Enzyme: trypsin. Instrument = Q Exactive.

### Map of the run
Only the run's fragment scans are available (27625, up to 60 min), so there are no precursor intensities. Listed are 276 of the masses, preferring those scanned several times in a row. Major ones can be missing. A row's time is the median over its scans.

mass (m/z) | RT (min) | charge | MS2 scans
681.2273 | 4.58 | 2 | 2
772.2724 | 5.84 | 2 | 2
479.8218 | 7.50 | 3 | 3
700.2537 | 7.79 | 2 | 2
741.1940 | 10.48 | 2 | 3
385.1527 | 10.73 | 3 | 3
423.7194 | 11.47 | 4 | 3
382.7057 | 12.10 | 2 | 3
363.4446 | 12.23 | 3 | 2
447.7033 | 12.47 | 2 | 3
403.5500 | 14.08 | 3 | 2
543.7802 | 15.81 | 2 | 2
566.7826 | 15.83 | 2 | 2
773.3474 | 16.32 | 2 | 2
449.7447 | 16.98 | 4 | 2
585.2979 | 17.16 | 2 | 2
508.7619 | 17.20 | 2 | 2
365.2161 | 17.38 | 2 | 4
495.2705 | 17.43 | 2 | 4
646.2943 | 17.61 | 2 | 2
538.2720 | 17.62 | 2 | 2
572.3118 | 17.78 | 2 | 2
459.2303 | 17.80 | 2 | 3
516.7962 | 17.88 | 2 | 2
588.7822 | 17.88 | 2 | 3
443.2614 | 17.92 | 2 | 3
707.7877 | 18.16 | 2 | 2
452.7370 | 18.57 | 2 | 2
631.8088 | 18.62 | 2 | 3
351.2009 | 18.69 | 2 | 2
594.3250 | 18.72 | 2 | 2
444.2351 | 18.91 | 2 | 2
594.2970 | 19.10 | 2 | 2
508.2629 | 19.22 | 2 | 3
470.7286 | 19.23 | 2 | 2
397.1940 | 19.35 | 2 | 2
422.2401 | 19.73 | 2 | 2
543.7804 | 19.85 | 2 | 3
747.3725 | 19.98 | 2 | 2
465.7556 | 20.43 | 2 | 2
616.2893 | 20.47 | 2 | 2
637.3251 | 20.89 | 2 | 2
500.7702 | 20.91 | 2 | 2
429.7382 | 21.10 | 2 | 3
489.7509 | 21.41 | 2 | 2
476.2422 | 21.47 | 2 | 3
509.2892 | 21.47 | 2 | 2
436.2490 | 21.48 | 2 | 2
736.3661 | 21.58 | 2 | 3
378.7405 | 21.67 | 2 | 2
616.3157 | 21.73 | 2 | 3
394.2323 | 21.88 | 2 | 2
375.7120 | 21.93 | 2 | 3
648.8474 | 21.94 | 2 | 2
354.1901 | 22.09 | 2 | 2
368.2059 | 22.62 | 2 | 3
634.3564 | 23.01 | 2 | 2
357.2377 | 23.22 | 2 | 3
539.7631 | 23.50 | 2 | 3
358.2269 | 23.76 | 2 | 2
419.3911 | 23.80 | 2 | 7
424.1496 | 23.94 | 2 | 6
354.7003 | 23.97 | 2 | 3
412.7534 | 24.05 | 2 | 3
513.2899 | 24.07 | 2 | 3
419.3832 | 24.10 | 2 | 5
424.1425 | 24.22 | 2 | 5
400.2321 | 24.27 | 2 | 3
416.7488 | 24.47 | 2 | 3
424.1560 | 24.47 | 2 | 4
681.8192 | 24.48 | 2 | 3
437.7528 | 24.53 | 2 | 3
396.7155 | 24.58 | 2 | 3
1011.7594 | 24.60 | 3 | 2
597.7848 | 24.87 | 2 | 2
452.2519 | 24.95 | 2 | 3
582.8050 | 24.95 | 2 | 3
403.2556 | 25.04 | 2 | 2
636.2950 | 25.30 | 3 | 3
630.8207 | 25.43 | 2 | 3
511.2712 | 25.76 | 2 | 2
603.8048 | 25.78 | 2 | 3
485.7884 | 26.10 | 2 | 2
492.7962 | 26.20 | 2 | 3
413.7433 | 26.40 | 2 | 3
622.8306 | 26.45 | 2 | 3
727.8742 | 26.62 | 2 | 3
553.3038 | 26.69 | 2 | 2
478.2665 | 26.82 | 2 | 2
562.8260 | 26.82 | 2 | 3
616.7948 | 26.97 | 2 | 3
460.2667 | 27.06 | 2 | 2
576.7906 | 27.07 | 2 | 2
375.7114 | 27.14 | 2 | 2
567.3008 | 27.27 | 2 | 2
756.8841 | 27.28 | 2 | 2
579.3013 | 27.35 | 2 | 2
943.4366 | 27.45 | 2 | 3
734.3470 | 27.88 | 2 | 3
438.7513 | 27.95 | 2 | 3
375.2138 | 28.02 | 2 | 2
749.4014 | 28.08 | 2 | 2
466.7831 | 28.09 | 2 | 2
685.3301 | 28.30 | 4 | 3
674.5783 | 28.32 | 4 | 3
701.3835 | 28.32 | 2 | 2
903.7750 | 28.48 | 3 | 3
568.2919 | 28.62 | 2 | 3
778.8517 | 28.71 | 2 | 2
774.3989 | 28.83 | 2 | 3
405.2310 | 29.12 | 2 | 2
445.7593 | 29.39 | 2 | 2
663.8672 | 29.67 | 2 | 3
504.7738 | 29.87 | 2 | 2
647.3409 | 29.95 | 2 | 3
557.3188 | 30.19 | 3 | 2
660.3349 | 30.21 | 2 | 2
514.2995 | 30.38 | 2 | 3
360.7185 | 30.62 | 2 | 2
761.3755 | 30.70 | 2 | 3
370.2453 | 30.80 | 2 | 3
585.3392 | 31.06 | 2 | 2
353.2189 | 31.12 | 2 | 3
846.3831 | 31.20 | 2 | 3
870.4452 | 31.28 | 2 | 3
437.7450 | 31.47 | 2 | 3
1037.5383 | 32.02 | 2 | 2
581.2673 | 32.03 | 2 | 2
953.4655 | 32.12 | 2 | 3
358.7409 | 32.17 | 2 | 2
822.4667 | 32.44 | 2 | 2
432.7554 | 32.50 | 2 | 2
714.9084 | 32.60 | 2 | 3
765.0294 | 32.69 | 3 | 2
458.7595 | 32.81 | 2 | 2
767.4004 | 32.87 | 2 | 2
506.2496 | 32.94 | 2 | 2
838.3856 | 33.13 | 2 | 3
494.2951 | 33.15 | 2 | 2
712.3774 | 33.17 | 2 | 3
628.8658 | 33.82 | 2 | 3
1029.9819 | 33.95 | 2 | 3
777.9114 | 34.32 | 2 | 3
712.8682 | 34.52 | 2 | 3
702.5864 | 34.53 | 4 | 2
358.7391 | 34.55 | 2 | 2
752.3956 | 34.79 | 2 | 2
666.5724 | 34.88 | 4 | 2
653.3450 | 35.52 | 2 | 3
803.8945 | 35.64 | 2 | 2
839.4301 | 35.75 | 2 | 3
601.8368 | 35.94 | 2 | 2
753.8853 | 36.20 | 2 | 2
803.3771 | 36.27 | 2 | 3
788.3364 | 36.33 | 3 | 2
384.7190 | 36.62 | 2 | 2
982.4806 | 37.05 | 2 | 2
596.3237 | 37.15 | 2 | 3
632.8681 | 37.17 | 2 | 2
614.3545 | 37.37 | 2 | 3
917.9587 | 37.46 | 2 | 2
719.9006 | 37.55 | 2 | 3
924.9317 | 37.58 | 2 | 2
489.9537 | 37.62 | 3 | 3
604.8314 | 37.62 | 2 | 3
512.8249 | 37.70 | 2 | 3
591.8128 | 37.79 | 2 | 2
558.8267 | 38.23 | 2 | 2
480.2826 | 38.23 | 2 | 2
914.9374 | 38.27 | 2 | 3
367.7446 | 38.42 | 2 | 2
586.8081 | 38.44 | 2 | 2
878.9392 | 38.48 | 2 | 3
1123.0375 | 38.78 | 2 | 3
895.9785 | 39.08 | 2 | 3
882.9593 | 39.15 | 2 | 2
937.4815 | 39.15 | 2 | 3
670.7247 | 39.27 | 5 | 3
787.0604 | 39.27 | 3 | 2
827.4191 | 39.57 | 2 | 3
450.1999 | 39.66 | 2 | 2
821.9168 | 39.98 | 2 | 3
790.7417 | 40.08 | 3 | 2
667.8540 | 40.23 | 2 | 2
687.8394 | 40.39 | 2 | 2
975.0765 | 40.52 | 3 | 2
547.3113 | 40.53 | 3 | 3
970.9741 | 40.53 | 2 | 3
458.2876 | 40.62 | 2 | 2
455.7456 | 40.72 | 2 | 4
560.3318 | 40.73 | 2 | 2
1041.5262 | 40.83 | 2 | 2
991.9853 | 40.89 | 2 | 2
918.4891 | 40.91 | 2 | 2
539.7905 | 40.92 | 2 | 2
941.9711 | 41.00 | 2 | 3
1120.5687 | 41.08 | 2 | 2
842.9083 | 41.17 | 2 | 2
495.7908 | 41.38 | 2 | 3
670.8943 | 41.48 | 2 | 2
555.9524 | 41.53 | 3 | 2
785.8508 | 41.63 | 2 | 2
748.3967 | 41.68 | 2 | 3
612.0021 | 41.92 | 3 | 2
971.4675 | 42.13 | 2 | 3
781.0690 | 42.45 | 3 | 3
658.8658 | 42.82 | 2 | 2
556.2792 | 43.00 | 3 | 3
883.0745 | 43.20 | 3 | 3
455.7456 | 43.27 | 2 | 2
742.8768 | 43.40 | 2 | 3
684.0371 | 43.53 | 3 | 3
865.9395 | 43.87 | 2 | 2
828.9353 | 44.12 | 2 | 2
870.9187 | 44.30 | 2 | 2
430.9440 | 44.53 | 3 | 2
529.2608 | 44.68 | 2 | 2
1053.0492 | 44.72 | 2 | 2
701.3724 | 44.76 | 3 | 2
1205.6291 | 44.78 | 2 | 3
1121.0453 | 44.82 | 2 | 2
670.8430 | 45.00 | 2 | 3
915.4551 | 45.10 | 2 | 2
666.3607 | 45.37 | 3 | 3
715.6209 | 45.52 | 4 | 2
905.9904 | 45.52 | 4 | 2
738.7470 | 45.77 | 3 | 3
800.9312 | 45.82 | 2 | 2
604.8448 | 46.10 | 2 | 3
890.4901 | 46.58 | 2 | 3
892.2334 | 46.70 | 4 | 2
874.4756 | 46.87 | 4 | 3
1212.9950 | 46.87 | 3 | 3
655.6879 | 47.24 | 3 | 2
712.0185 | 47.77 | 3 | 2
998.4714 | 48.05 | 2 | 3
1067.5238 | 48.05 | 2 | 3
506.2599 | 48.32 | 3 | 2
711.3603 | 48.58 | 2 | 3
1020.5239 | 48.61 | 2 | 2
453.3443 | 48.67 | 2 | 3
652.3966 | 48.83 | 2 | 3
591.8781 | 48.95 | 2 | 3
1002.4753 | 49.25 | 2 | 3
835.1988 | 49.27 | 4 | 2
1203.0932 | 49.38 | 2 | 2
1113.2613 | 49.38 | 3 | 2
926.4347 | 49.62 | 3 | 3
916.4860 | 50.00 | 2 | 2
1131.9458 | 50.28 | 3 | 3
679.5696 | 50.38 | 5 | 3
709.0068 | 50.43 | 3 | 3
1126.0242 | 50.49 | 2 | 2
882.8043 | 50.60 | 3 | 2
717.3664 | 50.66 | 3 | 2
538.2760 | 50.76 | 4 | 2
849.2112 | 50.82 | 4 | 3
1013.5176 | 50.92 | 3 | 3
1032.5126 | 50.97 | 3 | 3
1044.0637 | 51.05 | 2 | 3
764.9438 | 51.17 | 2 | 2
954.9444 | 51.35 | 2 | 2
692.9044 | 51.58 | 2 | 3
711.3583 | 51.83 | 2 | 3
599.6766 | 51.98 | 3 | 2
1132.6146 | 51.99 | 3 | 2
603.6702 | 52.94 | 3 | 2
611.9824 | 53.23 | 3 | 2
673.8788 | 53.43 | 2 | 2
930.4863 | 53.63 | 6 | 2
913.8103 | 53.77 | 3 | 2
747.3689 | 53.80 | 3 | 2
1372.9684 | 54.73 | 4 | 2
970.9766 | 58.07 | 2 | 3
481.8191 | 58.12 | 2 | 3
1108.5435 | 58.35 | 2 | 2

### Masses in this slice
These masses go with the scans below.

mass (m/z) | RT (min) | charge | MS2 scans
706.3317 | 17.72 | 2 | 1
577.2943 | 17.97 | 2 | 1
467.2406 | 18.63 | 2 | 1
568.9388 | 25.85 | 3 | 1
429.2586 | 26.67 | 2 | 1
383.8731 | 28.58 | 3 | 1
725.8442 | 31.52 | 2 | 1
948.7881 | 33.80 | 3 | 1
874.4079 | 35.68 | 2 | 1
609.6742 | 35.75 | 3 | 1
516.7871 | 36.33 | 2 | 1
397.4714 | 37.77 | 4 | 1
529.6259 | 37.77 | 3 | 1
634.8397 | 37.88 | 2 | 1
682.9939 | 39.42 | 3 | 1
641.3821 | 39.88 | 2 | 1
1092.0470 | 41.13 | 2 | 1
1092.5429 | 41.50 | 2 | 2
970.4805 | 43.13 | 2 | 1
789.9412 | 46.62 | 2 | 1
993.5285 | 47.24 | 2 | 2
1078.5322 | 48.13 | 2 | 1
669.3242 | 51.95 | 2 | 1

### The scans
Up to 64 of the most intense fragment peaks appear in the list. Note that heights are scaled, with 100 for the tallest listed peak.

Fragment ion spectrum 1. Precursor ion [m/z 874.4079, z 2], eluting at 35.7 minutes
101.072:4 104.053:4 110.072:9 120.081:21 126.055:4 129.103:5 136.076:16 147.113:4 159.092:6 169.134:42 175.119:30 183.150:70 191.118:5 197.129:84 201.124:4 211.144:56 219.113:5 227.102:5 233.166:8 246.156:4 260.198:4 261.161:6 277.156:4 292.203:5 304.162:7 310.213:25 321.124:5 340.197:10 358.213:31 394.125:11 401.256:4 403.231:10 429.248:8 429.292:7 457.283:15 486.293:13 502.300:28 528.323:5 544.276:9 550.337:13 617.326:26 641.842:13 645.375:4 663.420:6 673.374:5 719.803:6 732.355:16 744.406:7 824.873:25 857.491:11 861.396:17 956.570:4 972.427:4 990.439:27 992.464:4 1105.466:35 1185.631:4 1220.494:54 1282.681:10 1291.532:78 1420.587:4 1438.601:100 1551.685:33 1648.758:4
Assigned peaks:
175.119 → y1 +R
304.162 → y2 +E
403.231 → y3 +V
502.300 → y4 +V
617.326 → y5 +D
732.355 → y6 +D
861.396 → y7 +E
990.439 → y8 +E
1105.466 → y9 +D
1220.494 → y10 +D
1291.532 → y11 +A
1438.601 → y12 +F
719.803 → y12^2
1551.685 → y13 +I
824.873 → y14^2 +P
197.129 → b2 +VP
310.213 → b3 +I
457.283 → b4 +F
528.323 → b5 +A
972.427 → y8-H2O
1420.587 → y12-H2O
292.203 → b3-H2O
169.134 → a2
183.150 → internal PI-CO
191.118 → internal FA-CO
211.144 → internal PI
219.113 → internal FA
233.166 → internal IF-CO
261.161 → internal IF
358.213 → internal PIF
429.248 → internal PIFA
544.276 → internal PIFAD
120.081 → imm F
Sequence: VPIFADDEEDDVVER, probability 0.99

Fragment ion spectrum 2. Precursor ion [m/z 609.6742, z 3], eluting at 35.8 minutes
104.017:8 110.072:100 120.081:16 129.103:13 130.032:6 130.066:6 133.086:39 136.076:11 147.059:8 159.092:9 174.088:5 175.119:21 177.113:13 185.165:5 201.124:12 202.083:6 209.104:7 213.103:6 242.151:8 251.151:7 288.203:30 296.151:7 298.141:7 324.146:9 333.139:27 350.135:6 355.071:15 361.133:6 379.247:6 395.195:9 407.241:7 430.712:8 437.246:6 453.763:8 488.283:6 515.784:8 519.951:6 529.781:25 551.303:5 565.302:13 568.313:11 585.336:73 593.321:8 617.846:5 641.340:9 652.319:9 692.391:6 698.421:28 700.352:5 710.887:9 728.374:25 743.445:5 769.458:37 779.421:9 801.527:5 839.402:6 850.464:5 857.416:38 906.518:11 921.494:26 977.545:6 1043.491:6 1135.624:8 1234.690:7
Assigned peaks:
175.119 → y1 +R
288.203 → y2 +I
488.283 → y4 +AE
585.336 → y5 +P
698.421 → y6 +L
769.458 → y7 +A
906.518 → y8 +H
453.763 → y8^2
1135.624 → y11 +SAA
568.313 → y11^2
1234.690 → y12 +V
617.846 → y12^2
710.887 → y13^2 +W
519.951 → y14^3 +H
407.241 → b4
593.321 → b5 +W
692.391 → b6 +V
779.421 → b7 +S
850.464 → b8 +A
921.494 → b9 +A
529.781 → b10^2 +H
565.302 → b11^2 +A
129.103 → a2
379.247 → a4
209.104 → internal AH
251.151 → internal IH
296.151 → internal HW-CO
298.141 → internal PAE
324.146 → internal HW
110.072 → imm H
159.092 → imm W
Sequence: GVIHWVSAAHALPAEIR, probability 0.99

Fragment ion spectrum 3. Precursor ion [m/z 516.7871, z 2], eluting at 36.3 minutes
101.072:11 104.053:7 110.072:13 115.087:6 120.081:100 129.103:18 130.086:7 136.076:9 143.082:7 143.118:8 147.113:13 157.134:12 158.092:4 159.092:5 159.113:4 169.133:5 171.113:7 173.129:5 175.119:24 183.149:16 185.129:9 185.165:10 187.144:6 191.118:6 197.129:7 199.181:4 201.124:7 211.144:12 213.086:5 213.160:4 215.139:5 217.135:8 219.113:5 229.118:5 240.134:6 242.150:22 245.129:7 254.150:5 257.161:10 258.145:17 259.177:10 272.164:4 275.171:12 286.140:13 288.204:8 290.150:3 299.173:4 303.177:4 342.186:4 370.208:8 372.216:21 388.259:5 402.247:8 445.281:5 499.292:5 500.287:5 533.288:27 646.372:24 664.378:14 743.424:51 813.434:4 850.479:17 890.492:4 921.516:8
Assigned peaks:
175.119 → y1 +R
303.177 → y2 +Q
402.247 → y3 +V
533.288 → y4 +M
646.372 → y5 +L
743.424 → y6 +P
372.216 → y6^2
890.492 → y7 +F
143.082 → b2 +AA
290.150 → b3 +F
500.287 → b5 +PL
158.092 → y1-NH3
115.087 → a2
183.149 → internal PL-CO
191.118 → internal AF-CO
211.144 → internal PL
217.135 → internal FP-CO
219.113 → internal AF
245.129 → internal FP
342.186 → internal PLM
101.072 → imm Q
104.053 → imm M
120.081 → imm F
Sequence: AAFPLMVQR, probability 0.99

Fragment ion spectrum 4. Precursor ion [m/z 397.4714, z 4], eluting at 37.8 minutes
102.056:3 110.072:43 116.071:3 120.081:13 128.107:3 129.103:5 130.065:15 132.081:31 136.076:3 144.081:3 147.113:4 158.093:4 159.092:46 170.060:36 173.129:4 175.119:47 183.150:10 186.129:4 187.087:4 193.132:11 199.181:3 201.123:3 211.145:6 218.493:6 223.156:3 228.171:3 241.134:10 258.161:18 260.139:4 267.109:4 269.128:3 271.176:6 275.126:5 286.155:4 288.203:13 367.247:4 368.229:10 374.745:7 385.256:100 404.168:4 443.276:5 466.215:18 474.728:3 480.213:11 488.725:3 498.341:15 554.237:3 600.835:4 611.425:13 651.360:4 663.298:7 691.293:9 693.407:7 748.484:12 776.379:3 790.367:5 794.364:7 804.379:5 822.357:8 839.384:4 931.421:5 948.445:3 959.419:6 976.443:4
Assigned peaks:
175.119 → y1 +R
288.203 → y2 +L
385.256 → y3 +P
193.132 → y3^2
498.341 → y4 +L
611.425 → y5 +I
748.484 → y6 +H
374.745 → y6^2
443.276 → y7^2 +H
600.835 → y9^2 +WE
651.360 → y10^2 +T
286.155 → b2 +WV
839.384 → b6
976.443 → b7 +H
488.725 → b7^2
158.093 → y1-NH3
271.176 → y2-NH3
367.247 → y3-H2O
368.229 → y3-NH3
258.161 → a2
948.445 → a7
173.129 → internal VT-CO
183.150 → internal LP-CO
201.123 → internal VT
211.145 → internal LP
267.109 → internal EH
275.126 → internal HH
404.168 → internal EHH
554.237 → internal TWEH
102.056 → imm E
110.072 → imm H
159.092 → imm W
Sequence: WVTWEHHILPLR, probability 0.99

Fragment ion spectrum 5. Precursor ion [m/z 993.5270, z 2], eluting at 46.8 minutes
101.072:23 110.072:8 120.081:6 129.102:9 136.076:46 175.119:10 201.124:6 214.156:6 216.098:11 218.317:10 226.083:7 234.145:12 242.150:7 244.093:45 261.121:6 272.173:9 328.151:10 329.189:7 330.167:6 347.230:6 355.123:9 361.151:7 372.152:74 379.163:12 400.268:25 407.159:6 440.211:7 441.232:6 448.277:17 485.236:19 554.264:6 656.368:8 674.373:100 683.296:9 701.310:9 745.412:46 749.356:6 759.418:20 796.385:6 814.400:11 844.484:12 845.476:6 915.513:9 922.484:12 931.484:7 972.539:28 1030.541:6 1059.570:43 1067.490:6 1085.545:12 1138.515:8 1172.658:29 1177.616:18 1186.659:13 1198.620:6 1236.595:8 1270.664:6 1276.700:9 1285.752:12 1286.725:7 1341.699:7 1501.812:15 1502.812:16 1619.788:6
Assigned peaks:
234.145 → y2 +SK
347.230 → y3 +L
448.277 → y4 +T
674.373 → y6 +PE
745.412 → y7 +A
844.484 → y8 +V
915.513 → y9 +A
972.539 → y10 +G
1059.570 → y11 +S
1172.658 → y12 +L
1501.812 → y15 +SEL
244.093 → b2 +NE
372.152 → b3 +Q
485.236 → b4 +I
701.310 → b6 +SE
814.400 → b7 +L
129.102 → y1-H2O
656.368 → y6-H2O
226.083 → b2-H2O
355.123 → b3-NH3
683.296 → b6-H2O
796.385 → b7-H2O
216.098 → a2
201.124 → internal IS
214.156 → internal QI-CO
242.150 → internal QI
328.151 → internal PET
330.167 → internal ISE
441.232 → internal PETL
101.072 → imm Q
1502.812 → y15 isotope
Sequence: NEQISELLSGAVAPETLSK, probability 0.99
Another precursor seems to contribute: GDAYVTSDVGQHQMFAALYYPFDKPR (3+), giving y1 175.119, y2 272.173, y3 400.268, b4 407.159, y6 759.418, y7 922.484, y8 1085.545, y9 1198.620

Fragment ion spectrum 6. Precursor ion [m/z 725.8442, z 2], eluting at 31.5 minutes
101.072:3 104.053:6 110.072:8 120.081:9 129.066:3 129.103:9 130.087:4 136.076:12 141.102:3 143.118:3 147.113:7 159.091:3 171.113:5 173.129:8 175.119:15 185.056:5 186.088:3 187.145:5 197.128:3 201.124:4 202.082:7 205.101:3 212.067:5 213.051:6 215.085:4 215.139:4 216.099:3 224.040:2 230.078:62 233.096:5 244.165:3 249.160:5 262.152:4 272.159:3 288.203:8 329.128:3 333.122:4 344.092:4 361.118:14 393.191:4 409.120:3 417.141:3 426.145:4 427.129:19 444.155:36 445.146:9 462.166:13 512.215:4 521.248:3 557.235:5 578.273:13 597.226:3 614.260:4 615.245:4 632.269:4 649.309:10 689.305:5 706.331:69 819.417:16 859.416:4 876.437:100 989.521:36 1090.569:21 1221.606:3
Assigned peaks:
175.119 → y1 +R
262.152 → y2 +S
393.191 → y3 +M
521.248 → y4 +Q
578.273 → y5 +G
649.309 → y6 +A
706.331 → y7 +G
819.417 → y8 +I
876.437 → y9 +G
989.521 → y10 +I
1090.569 → y11 +T
1221.606 → y12 +M
230.078 → b2 +DN
361.118 → b3 +M
462.166 → b4 +T
632.269 → b6 +IG
689.305 → y7-NH3
859.416 → y9-NH3
212.067 → b2-H2O
213.051 → b2-NH3
344.092 → b3-NH3
444.155 → b4-H2O
557.235 → b5-H2O
614.260 → b6-H2O
615.245 → b6-NH3
202.082 → a2
333.122 → a3
129.066 → internal GA
143.118 → internal IG-CO
171.113 → internal IG
186.088 → internal GQ
187.145 → internal TI-CO
197.128 → internal TI-H2O
205.101 → internal MT-CO
215.085 → internal MT-H2O
215.139 → internal TI
233.096 → internal MT
272.159 → internal TIG
101.072 → imm Q
104.053 → imm M
Sequence: DNMTIGIGAGQMSR, probability 0.99

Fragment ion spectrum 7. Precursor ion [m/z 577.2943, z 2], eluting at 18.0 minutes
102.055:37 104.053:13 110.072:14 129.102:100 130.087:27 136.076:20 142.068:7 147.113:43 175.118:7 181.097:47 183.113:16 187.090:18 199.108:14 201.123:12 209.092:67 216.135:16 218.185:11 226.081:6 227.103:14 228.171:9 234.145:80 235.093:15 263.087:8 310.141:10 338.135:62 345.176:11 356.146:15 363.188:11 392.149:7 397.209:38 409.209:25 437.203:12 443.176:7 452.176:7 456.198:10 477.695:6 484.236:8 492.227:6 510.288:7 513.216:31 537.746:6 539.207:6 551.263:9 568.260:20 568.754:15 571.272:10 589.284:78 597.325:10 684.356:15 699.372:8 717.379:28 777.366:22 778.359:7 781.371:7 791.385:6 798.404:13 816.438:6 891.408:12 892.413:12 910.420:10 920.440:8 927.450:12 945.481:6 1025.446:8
Assigned peaks:
147.113 → y1 +K
234.145 → y2 +S
363.188 → y3 +E
492.227 → y4 +E
589.284 → y5 +P
717.379 → y6 +K
945.481 → y8 +EV
209.092 → b2 +(pyro)-QP
338.135 → b3 +E
437.203 → b4 +V
920.440 → b8
129.102 → y1-H2O
130.087 → y1-NH3
216.135 → y2-H2O
345.176 → y3-H2O
571.272 → y5-H2O
699.372 → y6-H2O
181.097 → a2
310.141 → a3
409.209 → a4
228.171 → internal VK
443.176 → internal PEES
102.055 → imm E
Sequence: (pyro)-QPEVKPEESK, probability 0.99
Another precursor seems to contribute: EPENSSIYSK (2+), giving b2 227.103, b3 356.146, y3 397.209, y5 597.325, y6 684.356, y7 798.404

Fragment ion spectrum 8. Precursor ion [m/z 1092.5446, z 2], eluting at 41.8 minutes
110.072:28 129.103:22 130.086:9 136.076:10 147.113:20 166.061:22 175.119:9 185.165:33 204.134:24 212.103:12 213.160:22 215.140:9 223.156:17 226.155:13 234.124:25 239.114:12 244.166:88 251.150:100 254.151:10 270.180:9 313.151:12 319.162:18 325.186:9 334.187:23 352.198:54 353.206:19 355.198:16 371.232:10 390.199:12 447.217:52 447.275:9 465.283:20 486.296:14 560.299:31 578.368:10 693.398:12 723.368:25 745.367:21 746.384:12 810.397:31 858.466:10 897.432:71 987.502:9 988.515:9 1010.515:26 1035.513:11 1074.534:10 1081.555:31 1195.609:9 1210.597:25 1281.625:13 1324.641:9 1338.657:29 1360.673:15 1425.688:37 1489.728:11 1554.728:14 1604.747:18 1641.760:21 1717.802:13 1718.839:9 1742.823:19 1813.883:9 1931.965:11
Assigned peaks:
147.113 → y1 +K
204.134 → y2 +G
319.162 → y3 +N(deam)
390.199 → y4 +A
447.217 → y5 +G
560.299 → y6 +L
723.368 → y7 +Y
810.397 → y8 +S
897.432 → y9 +S
1010.515 → y10 +I
1081.555 → y11 +A
1210.597 → y12 +E
1281.625 → y13 +A
1338.657 → y14 +G
1425.688 → y15 +S
1554.728 → y16 +E
1641.760 → y17 +S
1742.823 → y18 +T
213.160 → b2 +VI
270.180 → b3 +G
371.232 → b4 +T
129.103 → y1-H2O
130.086 → y1-NH3
185.165 → a2
136.076 → imm Y
Sequence: VIGTATSESGAEAISSYLGAN(deam)GK, probability 0.99

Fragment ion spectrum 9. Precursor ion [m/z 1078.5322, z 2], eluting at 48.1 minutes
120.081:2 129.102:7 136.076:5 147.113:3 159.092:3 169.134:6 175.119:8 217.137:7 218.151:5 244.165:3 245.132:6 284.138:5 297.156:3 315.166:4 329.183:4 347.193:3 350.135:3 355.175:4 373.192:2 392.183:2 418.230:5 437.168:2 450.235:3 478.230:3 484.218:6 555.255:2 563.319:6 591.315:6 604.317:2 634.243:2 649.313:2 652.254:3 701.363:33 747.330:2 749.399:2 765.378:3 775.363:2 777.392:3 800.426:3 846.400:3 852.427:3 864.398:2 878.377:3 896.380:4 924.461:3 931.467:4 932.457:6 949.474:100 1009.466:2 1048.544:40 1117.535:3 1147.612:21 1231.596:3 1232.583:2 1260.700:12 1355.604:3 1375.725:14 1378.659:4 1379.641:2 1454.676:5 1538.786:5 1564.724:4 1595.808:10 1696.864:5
Assigned peaks:
175.119 → y1 +R
852.427 → y7
949.474 → y8 +P
1048.544 → y9 +V
1147.612 → y10 +V
1260.700 → y11 +L
1375.725 → y12 +D
1538.786 → y13 +Y
1595.808 → y14 +G
1696.864 → y15 +T
245.132 → b2 +LM
373.192 → b4 +AG
896.380 → b9
1009.466 → b10 +L
931.467 → y8-H2O
932.457 → y8-NH3
878.377 → b9-H2O
217.137 → a2
392.183 → internal YDL
437.168 → internal TGYD
120.081 → imm F
136.076 → imm Y
Sequence: LMAGSTGYDLVVPSSNFLER, probability 0.90

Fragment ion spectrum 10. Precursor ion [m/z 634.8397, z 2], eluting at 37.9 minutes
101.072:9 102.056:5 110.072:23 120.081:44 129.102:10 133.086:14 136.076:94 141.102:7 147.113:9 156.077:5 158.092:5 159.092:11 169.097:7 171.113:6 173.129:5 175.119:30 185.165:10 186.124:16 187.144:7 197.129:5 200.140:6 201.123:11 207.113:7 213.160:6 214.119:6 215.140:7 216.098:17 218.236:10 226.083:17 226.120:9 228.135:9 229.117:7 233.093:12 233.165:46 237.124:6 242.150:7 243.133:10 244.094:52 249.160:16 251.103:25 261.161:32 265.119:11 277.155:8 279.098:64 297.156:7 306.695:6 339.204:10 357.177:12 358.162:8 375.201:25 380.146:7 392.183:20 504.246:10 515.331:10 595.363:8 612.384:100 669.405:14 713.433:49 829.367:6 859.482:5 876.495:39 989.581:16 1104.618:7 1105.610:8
Assigned peaks: none made
Sequence: no confident match

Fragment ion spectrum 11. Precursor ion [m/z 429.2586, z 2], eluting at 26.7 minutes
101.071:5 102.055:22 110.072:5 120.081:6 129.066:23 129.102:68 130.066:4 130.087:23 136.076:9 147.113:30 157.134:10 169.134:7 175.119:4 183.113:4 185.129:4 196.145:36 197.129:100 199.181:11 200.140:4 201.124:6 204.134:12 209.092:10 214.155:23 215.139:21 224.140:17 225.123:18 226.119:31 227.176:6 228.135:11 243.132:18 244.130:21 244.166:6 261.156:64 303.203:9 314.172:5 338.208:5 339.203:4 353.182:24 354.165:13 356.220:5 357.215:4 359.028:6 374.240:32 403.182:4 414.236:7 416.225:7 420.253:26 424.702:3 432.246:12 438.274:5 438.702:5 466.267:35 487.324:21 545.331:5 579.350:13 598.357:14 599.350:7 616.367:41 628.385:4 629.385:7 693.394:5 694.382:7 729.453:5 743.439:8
Assigned peaks:
147.113 → y1 +K
261.156 → y2 +N
374.240 → y3 +L
487.324 → y4 +L
244.166 → y4^2
616.367 → y5 +E
729.453 → y6 +I
129.102 → y1-H2O
130.087 → y1-NH3
244.130 → y2-NH3
357.215 → y3-NH3
598.357 → y5-H2O
356.220 → y6-H2O^2
224.140 → b2-H2O
225.123 → b2-NH3
353.182 → b3-H2O
354.165 → b3-NH3
466.267 → b4-H2O
579.350 → b5-H2O
693.394 → b6-H2O
694.382 → b6-NH3
101.071 → a1
214.155 → a2
420.253 → precursor-H2O^2
199.181 → internal LL-CO
200.140 → internal LN-CO
215.139 → internal IE-CO
227.176 → internal LL
228.135 → internal LN
243.132 → internal IE
102.055 → imm E
Sequence: QIELLNK, probability 0.99

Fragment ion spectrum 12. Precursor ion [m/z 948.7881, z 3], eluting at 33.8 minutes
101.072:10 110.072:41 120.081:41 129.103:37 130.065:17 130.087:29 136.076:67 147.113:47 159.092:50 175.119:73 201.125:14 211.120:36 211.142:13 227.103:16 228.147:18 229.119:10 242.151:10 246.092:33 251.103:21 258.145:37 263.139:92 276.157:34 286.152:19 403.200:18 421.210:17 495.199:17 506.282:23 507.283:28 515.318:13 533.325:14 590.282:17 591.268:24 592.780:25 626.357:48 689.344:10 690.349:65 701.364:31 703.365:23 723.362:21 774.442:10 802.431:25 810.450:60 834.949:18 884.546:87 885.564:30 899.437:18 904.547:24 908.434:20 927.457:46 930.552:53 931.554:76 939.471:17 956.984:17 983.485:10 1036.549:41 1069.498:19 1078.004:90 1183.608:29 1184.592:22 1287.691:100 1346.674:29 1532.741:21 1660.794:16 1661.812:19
Assigned peaks:
147.113 → y1 +K
276.157 → y2 +E
690.349 → y6
592.780 → y10^2
228.147 → b2 +AR
810.450 → b8
1036.549 → b10 +PE
1183.608 → b11 +F
1346.674 → b12 +Y
1532.741 → b13 +W
1660.794 → b14 +Q
899.437 → b15^2 +H
1078.004 → b18^2 +NQD
129.103 → y1-H2O
130.087 → y1-NH3
258.145 → y2-H2O
983.485 → y9-CH4SO
211.120 → b2-NH3
1069.498 → b18-NH3^2
927.457 → precursor-CH4SO^3
495.199 → internal HNQD
101.072 → imm Q
110.072 → imm H
120.081 → imm F
136.076 → imm Y
159.092 → imm W
1661.812 → b14 isotope
Sequence: ARPAALTEPEFYWQHNQDPM(ox)AVEK, probability 0.90

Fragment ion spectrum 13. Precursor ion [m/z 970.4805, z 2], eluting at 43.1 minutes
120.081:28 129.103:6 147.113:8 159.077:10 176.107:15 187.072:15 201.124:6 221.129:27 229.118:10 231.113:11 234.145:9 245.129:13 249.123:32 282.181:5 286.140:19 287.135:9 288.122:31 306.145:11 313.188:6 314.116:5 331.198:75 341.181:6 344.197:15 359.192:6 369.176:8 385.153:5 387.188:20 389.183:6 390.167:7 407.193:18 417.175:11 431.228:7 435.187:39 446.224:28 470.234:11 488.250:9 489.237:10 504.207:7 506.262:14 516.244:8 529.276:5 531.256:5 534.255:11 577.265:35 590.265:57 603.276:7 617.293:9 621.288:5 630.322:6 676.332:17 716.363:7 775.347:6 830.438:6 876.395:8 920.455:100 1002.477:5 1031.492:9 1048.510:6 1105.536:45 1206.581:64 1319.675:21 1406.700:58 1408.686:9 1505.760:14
Assigned peaks:
147.113 → y1 +K
234.145 → y2 +S
331.198 → y3 +P
446.224 → y4 +D
577.265 → y5 +M
676.332 → y6 +V
920.455 → y8 +PF
1048.510 → y9 +Q
1105.536 → y10 +G
1206.581 → y11 +T
1319.675 → y12 +L
1406.700 → y13 +S
1505.760 → y14 +V
249.123 → b2 +FT
306.145 → b3 +G
435.187 → b4 +E
534.255 → b5 +V
621.288 → b6 +S
129.103 → y1-H2O
313.188 → y3-H2O
1031.492 → y9-NH3
231.113 → b2-H2O
417.175 → b4-H2O
516.244 → b5-H2O
603.276 → b6-H2O
716.363 → b7-H2O
221.129 → a2
407.193 → a4
506.262 → a5
159.077 → internal TG
187.072 → internal GE
201.124 → internal SL
229.118 → internal EV
245.129 → internal PF
286.140 → internal GEV
287.135 → internal TGQ
344.197 → internal PFV
359.192 → internal SLTG
387.188 → internal TGEV
590.265 → internal PFVMD
120.081 → imm F
Sequence: FTGEVSLTGQPFVMDPSK, probability 0.99

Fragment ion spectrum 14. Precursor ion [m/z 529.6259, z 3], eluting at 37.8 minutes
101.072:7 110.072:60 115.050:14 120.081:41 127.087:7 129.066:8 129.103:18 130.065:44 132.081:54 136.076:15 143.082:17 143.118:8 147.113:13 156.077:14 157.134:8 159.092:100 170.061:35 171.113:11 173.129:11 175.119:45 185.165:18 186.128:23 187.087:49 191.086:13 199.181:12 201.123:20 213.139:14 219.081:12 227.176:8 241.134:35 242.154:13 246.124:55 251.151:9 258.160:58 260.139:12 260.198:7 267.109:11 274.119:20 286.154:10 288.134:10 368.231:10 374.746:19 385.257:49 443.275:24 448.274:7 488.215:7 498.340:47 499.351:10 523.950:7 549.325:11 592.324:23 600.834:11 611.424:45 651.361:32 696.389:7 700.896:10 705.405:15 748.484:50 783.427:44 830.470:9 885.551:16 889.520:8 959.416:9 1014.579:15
The same neutral mass as scan 4, at another charge and at about the same time. The peaks in common include scan 4's y3, y4, y5, y6, y6^2, y7^2, y9^2 and y10^2.
Assigned peaks:
175.119 → y1 +R
385.257 → y3 +PL
498.340 → y4 +L
611.424 → y5 +I
748.484 → y6 +H
374.746 → y6^2
885.551 → y7 +H
443.275 → y7^2
1014.579 → y8 +E
600.834 → y9^2 +W
651.361 → y10^2 +T
700.896 → y11^2 +V
286.154 → b2 +WV
368.231 → y3-NH3
592.324 → y9-NH3^2
258.160 → a2
523.950 → precursor-NH3^3
173.129 → internal VT-CO
199.181 → internal IL-CO
201.123 → internal VT
227.176 → internal IL
251.151 → internal HI
260.139 → internal TW-CO
267.109 → internal EH
288.134 → internal TW
110.072 → imm H
159.092 → imm W
Sequence: WVTWEHHILPLR, probability 0.99
Another precursor seems to contribute: SWSFTSTIK (2+), giving y1 147.113, y2 260.198, b2 274.119, y4 448.274, y5 549.325, y6 696.389, y7 783.427

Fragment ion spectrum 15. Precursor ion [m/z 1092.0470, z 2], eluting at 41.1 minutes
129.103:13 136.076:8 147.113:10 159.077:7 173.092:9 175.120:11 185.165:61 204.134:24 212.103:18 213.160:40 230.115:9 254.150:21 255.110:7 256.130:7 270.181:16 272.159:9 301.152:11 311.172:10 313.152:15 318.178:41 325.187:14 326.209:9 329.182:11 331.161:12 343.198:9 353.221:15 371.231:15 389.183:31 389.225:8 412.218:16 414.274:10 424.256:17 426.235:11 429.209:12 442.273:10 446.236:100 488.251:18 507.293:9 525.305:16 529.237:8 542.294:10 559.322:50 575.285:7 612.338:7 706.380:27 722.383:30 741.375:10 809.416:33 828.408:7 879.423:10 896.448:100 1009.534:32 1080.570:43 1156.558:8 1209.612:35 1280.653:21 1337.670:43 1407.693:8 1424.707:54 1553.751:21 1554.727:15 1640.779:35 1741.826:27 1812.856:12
Relative to scan 8, this peptide measures about 1.00 Da lighter. Recurring here: scan 8's b2, b3, b4, y1 and y2. Moved by the same mass: that scan's y7 to 722.383, y8 to 809.416, y9 to 896.448, y10 to 1009.534, y11 to 1080.570.
Assigned peaks:
147.113 → y1 +K
204.134 → y2 +G
318.178 → y3 +N
446.236 → y5 +GA
559.322 → y6 +L
722.383 → y7 +Y
809.416 → y8 +S
896.448 → y9 +S
1009.534 → y10 +I
1080.570 → y11 +A
1209.612 → y12 +E
1280.653 → y13 +A
1337.670 → y14 +G
1424.707 → y15 +S
1553.751 → y16 +E
1640.779 → y17 +S
1741.826 → y18 +T
1812.856 → y19 +A
213.160 → b2 +VI
270.181 → b3 +G
371.231 → b4 +T
129.103 → y1-H2O
301.152 → y3-NH3
429.209 → y5-NH3
542.294 → y6-NH3
879.423 → y9-NH3
353.221 → b4-H2O
424.256 → b5-H2O
525.305 → b6-H2O
612.338 → b7-H2O
741.375 → b8-H2O
828.408 → b9-H2O
1156.558 → b13-H2O
185.165 → a2
159.077 → internal GT
173.092 → internal TA
212.103 → internal GTA-H2O
230.115 → internal GTA
254.150 → internal IGT-H2O
272.159 → internal IGT
331.161 → internal GTAT
343.198 → internal IGTA
136.076 → imm Y
Sequence: VIGTATSESGAEAISSYLGANGK, probability 0.99

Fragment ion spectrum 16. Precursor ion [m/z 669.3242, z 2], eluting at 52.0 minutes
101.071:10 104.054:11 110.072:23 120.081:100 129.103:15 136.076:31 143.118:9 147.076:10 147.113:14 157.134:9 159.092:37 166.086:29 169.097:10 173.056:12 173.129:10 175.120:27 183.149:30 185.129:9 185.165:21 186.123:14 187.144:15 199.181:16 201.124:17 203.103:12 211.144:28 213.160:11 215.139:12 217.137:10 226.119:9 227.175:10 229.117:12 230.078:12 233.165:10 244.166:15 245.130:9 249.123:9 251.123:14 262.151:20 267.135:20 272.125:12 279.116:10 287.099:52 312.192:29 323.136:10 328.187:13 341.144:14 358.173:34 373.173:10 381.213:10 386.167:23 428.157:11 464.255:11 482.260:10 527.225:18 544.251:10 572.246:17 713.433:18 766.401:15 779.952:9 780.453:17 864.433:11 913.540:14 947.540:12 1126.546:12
Assigned peaks:
166.086 → y1 +F
267.135 → y2 +T
766.401 → y7
173.056 → b2 +GD
287.099 → b3 +N
386.167 → b4 +V
572.246 → b5 +W
249.123 → y2-H2O
358.173 → a4
544.251 → a5
312.192 → internal PIT
120.081 → imm F
159.092 → imm W
Sequence: GDNVWPITSTTF, probability 0.99

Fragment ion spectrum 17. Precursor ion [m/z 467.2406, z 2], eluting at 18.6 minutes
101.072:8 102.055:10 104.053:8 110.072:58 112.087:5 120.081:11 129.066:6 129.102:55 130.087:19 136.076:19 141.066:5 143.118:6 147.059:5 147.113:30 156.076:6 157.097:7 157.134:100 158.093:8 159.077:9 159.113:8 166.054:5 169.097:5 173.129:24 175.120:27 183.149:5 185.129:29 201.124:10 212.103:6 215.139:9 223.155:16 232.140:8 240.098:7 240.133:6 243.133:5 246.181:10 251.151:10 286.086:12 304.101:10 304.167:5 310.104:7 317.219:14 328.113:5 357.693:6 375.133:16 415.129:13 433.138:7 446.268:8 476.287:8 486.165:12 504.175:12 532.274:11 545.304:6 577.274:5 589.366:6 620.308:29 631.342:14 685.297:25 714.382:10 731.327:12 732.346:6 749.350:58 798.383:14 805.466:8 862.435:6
Assigned peaks: none made
Sequence: no reliable match

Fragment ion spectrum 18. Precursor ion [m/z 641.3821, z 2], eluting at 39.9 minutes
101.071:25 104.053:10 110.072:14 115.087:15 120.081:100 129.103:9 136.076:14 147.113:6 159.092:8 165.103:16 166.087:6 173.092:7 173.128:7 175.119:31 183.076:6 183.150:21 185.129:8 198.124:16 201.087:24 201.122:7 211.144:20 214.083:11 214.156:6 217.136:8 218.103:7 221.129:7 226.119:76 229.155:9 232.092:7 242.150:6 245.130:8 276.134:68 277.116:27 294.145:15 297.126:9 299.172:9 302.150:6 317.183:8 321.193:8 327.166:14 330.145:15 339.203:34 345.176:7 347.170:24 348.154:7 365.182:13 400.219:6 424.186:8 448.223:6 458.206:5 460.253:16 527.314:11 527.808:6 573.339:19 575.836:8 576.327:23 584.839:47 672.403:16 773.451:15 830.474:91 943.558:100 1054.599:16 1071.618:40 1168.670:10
Assigned peaks:
175.119 → y1 +R
347.170 → y3 +GD
460.253 → y4 +I
573.339 → y5 +I
672.403 → y6 +V
773.451 → y7 +T
830.474 → y8 +G
943.558 → y9 +L
1071.618 → y10 +Q
1168.670 → y11 +P
584.839 → y11^2
211.144 → b2 +IP
339.203 → b3 +Q
330.145 → y3-NH3
1054.599 → y10-NH3
575.836 → y11-H2O^2
576.327 → y11-NH3^2
321.193 → b3-H2O
183.150 → a2
173.128 → internal TV-CO
198.124 → internal PQ-CO
201.122 → internal TV
214.156 → internal QL-CO
226.119 → internal PQ
242.150 → internal QL
299.172 → internal QLG
400.219 → internal QLGT
101.071 → imm Q
Sequence: IPQLGTVIIGDR, probability 0.99

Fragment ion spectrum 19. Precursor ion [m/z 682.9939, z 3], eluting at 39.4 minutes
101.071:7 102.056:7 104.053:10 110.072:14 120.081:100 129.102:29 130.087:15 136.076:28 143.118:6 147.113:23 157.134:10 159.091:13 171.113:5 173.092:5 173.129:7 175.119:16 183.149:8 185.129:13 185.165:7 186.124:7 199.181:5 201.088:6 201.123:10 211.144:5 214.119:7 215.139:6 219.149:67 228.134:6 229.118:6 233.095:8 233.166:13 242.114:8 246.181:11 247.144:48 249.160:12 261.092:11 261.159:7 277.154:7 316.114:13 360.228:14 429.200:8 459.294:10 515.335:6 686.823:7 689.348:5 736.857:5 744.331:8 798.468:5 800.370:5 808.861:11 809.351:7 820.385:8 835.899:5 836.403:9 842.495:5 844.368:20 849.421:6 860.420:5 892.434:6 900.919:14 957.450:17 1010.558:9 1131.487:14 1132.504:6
Assigned peaks:
147.113 → y1 +K
246.181 → y2 +V
459.294 → y4 +VN
689.348 → y6 +DD
820.385 → y7 +M
957.450 → y8 +H
1131.487 → y9 +C(pam)
686.823 → y11^2 +LQ
744.331 → y12^2 +D
808.861 → y13^2 +E
900.919 → y15^2 +LA
247.144 → b2 +VF
360.228 → b3 +L
844.368 → b14^2
129.102 → y1-H2O
130.087 → y1-NH3
219.149 → a2
157.134 → internal LA-CO
173.092 → internal AE-CO
185.129 → internal LA
186.124 → internal VN-CO
201.088 → internal AE
201.123 → internal DL-CO
214.119 → internal VN
229.118 → internal DL
233.166 → internal FL-CO
261.159 → internal FL
316.114 → internal AED
429.200 → internal LAED
101.071 → imm Q
102.056 → imm E
104.053 → imm M
110.072 → imm H
120.081 → imm F
Sequence: VFLAEDLQC(pam)HMDDVNVK, probability 0.99

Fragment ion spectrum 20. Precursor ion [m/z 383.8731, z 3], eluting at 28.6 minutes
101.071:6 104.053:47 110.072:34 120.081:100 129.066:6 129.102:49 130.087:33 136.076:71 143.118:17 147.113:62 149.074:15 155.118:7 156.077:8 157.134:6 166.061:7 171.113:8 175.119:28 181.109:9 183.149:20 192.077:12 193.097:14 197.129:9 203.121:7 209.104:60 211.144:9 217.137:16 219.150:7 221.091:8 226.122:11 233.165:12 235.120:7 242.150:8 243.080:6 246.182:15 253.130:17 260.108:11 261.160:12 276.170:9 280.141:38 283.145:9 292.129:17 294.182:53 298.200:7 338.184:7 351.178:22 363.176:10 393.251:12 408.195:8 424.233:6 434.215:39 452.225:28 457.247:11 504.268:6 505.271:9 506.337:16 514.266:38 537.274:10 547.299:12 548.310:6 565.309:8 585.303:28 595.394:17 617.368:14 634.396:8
Assigned peaks:
147.113 → y1 +K
294.182 → y2 +F
457.247 → y3 +Y
514.266 → y4 +G
585.303 → y5 +A
209.104 → b2 +AH
280.141 → b3 +A
351.178 → b4 +A
452.225 → b5 +T
565.309 → b6 +L
129.102 → y1-H2O
130.087 → y1-NH3
276.170 → y2-H2O
434.215 → b5-H2O
547.299 → b6-H2O
338.184 → b8-H2O^2
181.109 → a2
424.233 → a5
101.071 → internal AG-CO
129.066 → internal AG
193.097 → internal GY-CO
221.091 → internal GY
242.150 → internal LAG
292.129 → internal AGY
110.072 → imm H
120.081 → imm F
136.076 → imm Y
Sequence: AHAATLAGYFK, probability 0.99

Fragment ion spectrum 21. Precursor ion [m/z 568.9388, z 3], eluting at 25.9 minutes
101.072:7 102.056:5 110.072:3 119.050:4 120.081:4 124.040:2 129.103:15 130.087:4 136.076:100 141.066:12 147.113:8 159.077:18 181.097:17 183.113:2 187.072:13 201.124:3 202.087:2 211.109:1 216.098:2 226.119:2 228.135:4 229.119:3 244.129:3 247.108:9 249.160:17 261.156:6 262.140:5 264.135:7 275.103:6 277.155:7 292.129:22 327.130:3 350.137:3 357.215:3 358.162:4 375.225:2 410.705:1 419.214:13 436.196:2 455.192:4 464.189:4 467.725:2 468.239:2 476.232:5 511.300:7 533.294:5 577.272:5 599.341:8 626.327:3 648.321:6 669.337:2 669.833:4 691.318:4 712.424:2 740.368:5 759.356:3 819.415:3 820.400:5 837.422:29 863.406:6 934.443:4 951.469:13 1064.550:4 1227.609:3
Assigned peaks:
147.113 → y1 +K
261.156 → y2 +N
511.300 → y4 +HL
626.327 → y5 +D
740.368 → y6 +N
837.422 → y7 +P
419.214 → y7^2
951.469 → y8 +N
476.232 → y8^2
1064.550 → y9 +L
1227.609 → y10 +Y
187.072 → b2 +GE
350.137 → b3 +Y
129.103 → y1-H2O
130.087 → y1-NH3
244.129 → y2-NH3
357.215 → y3-NH3
819.415 → y7-H2O
820.400 → y7-NH3
410.705 → y7-NH3^2
934.443 → y8-NH3
467.725 → y8-NH3^2
669.337 → y11-H2O^2
159.077 → a2
228.135 → internal LN
249.160 → internal YL-CO
264.135 → internal YQ-CO
277.155 → internal YL
292.129 → internal YQ
327.130 → internal PND
455.192 → internal YQY
464.189 → internal PNDH
577.272 → internal PNDHL
691.318 → internal PNDHLN
101.072 → imm Q
102.056 → imm E
110.072 → imm H
136.076 → imm Y
Sequence: GEYQYLNPNDHLNK, probability 0.99
Another precursor seems to contribute: LKDLEIQSQDGTLDK (3+), giving y2 262.140, y3 375.225, y5 533.294, b5 599.341, y6 648.321, b6 712.424, y8 863.406

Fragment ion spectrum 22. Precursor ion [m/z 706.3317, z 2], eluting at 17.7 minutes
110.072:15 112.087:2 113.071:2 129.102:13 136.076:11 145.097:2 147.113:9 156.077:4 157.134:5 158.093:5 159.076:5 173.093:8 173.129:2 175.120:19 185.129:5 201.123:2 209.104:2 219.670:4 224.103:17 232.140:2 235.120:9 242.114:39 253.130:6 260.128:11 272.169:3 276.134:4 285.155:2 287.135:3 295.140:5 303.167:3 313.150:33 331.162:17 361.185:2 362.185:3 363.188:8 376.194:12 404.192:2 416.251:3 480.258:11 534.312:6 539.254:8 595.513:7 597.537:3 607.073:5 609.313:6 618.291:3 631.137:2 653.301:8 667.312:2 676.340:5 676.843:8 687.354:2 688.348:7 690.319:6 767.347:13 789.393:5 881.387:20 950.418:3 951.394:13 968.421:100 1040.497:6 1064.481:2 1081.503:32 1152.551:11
Assigned peaks:
175.120 → y1 +R
376.194 → y4 +GGS
539.254 → y5 +Y
653.301 → y6 +N
767.347 → y7 +N
881.387 → y8 +N
968.421 → y9 +S
1081.503 → y10 +I
1152.551 → y11 +A
159.076 → b2 +AS
260.128 → b3 +T
331.162 → b4 +A
158.093 → y1-NH3
950.418 → y9-H2O
951.394 → y9-NH3
1064.481 → y10-NH3
618.291 → y12-H2O^2
242.114 → b3-H2O
313.150 → b4-H2O
303.167 → a4
145.097 → internal TA-CO
157.134 → internal AI-CO
173.093 → internal TA
173.129 → internal IS-CO
185.129 → internal AI
201.123 → internal IS
112.087 → imm R-NH3
136.076 → imm Y
Sequence: ASTAISNNNYGGSR, probability 0.99

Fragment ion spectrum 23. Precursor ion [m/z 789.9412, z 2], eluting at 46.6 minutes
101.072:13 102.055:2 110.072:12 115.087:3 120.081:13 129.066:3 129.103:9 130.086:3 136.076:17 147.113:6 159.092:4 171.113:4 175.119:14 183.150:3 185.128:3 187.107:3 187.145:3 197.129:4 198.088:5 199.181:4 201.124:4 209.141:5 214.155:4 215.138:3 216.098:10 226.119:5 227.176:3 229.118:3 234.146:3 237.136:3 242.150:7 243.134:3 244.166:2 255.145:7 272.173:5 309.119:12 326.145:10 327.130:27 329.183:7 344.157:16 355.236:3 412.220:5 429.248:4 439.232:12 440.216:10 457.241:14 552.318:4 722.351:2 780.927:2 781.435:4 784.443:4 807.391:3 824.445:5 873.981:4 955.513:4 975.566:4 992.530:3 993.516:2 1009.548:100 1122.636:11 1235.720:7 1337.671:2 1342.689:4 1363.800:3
Assigned peaks:
175.119 → y1 +R
784.443 → y6
1009.548 → y8 +PQ
1122.636 → y9 +I
1235.720 → y10 +L
216.098 → b2 +QS
344.157 → b3 +Q
457.241 → b4 +L
992.530 → y8-NH3
198.088 → b2-H2O
326.145 → b3-H2O
327.130 → b3-NH3
439.232 → b4-H2O
440.216 → b4-NH3
552.318 → b5-H2O
101.072 → a1
429.248 → a4
780.927 → precursor-H2O^2
199.181 → internal LI-CO
214.155 → internal QL-CO
226.119 → internal PQ
227.176 → internal LI
242.150 → internal QL
329.183 → internal SQL
355.236 → internal QLI
722.351 → internal PQFSYV
120.081 → imm F
136.076 → imm Y
781.435 → precursor-H2O^2 isotope
Sequence: QSQLIPQFSYVIR, probability 0.99

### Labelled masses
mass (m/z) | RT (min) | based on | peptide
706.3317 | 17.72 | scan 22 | ASTAISNNNYGGSR
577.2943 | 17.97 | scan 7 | (pyro)-QPEVKPEESK
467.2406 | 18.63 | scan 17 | unknown
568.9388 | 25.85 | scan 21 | GEYQYLNPNDHLNK
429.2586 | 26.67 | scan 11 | QIELLNK
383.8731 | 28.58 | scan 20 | AHAATLAGYFK
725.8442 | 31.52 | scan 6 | DNMTIGIGAGQMSR
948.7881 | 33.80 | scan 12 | ARPAALTEPEFYWQHNQDPM(ox)AVEK
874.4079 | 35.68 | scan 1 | VPIFADDEEDDVVER
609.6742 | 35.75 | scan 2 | GVIHWVSAAHALPAEIR
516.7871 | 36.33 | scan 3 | AAFPLMVQR
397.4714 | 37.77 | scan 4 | WVTWEHHILPLR
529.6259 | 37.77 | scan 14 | WVTWEHHILPLR
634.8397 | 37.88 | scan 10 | unknown
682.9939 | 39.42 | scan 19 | VFLAEDLQC(pam)HMDDVNVK
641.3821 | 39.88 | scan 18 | IPQLGTVIIGDR
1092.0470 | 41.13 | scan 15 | VIGTATSESGAEAISSYLGANGK
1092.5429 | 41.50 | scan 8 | VIGTATSESGAEAISSYLGAN(deam)GK
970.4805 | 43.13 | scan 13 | FTGEVSLTGQPFVMDPSK
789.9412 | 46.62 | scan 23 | QSQLIPQFSYVIR
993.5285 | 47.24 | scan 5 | NEQISELLSGAVAPETLSK
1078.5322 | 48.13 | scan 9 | LMAGSTGYDLVVPSSNFLER
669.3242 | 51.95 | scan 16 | GDNVWPITSTTF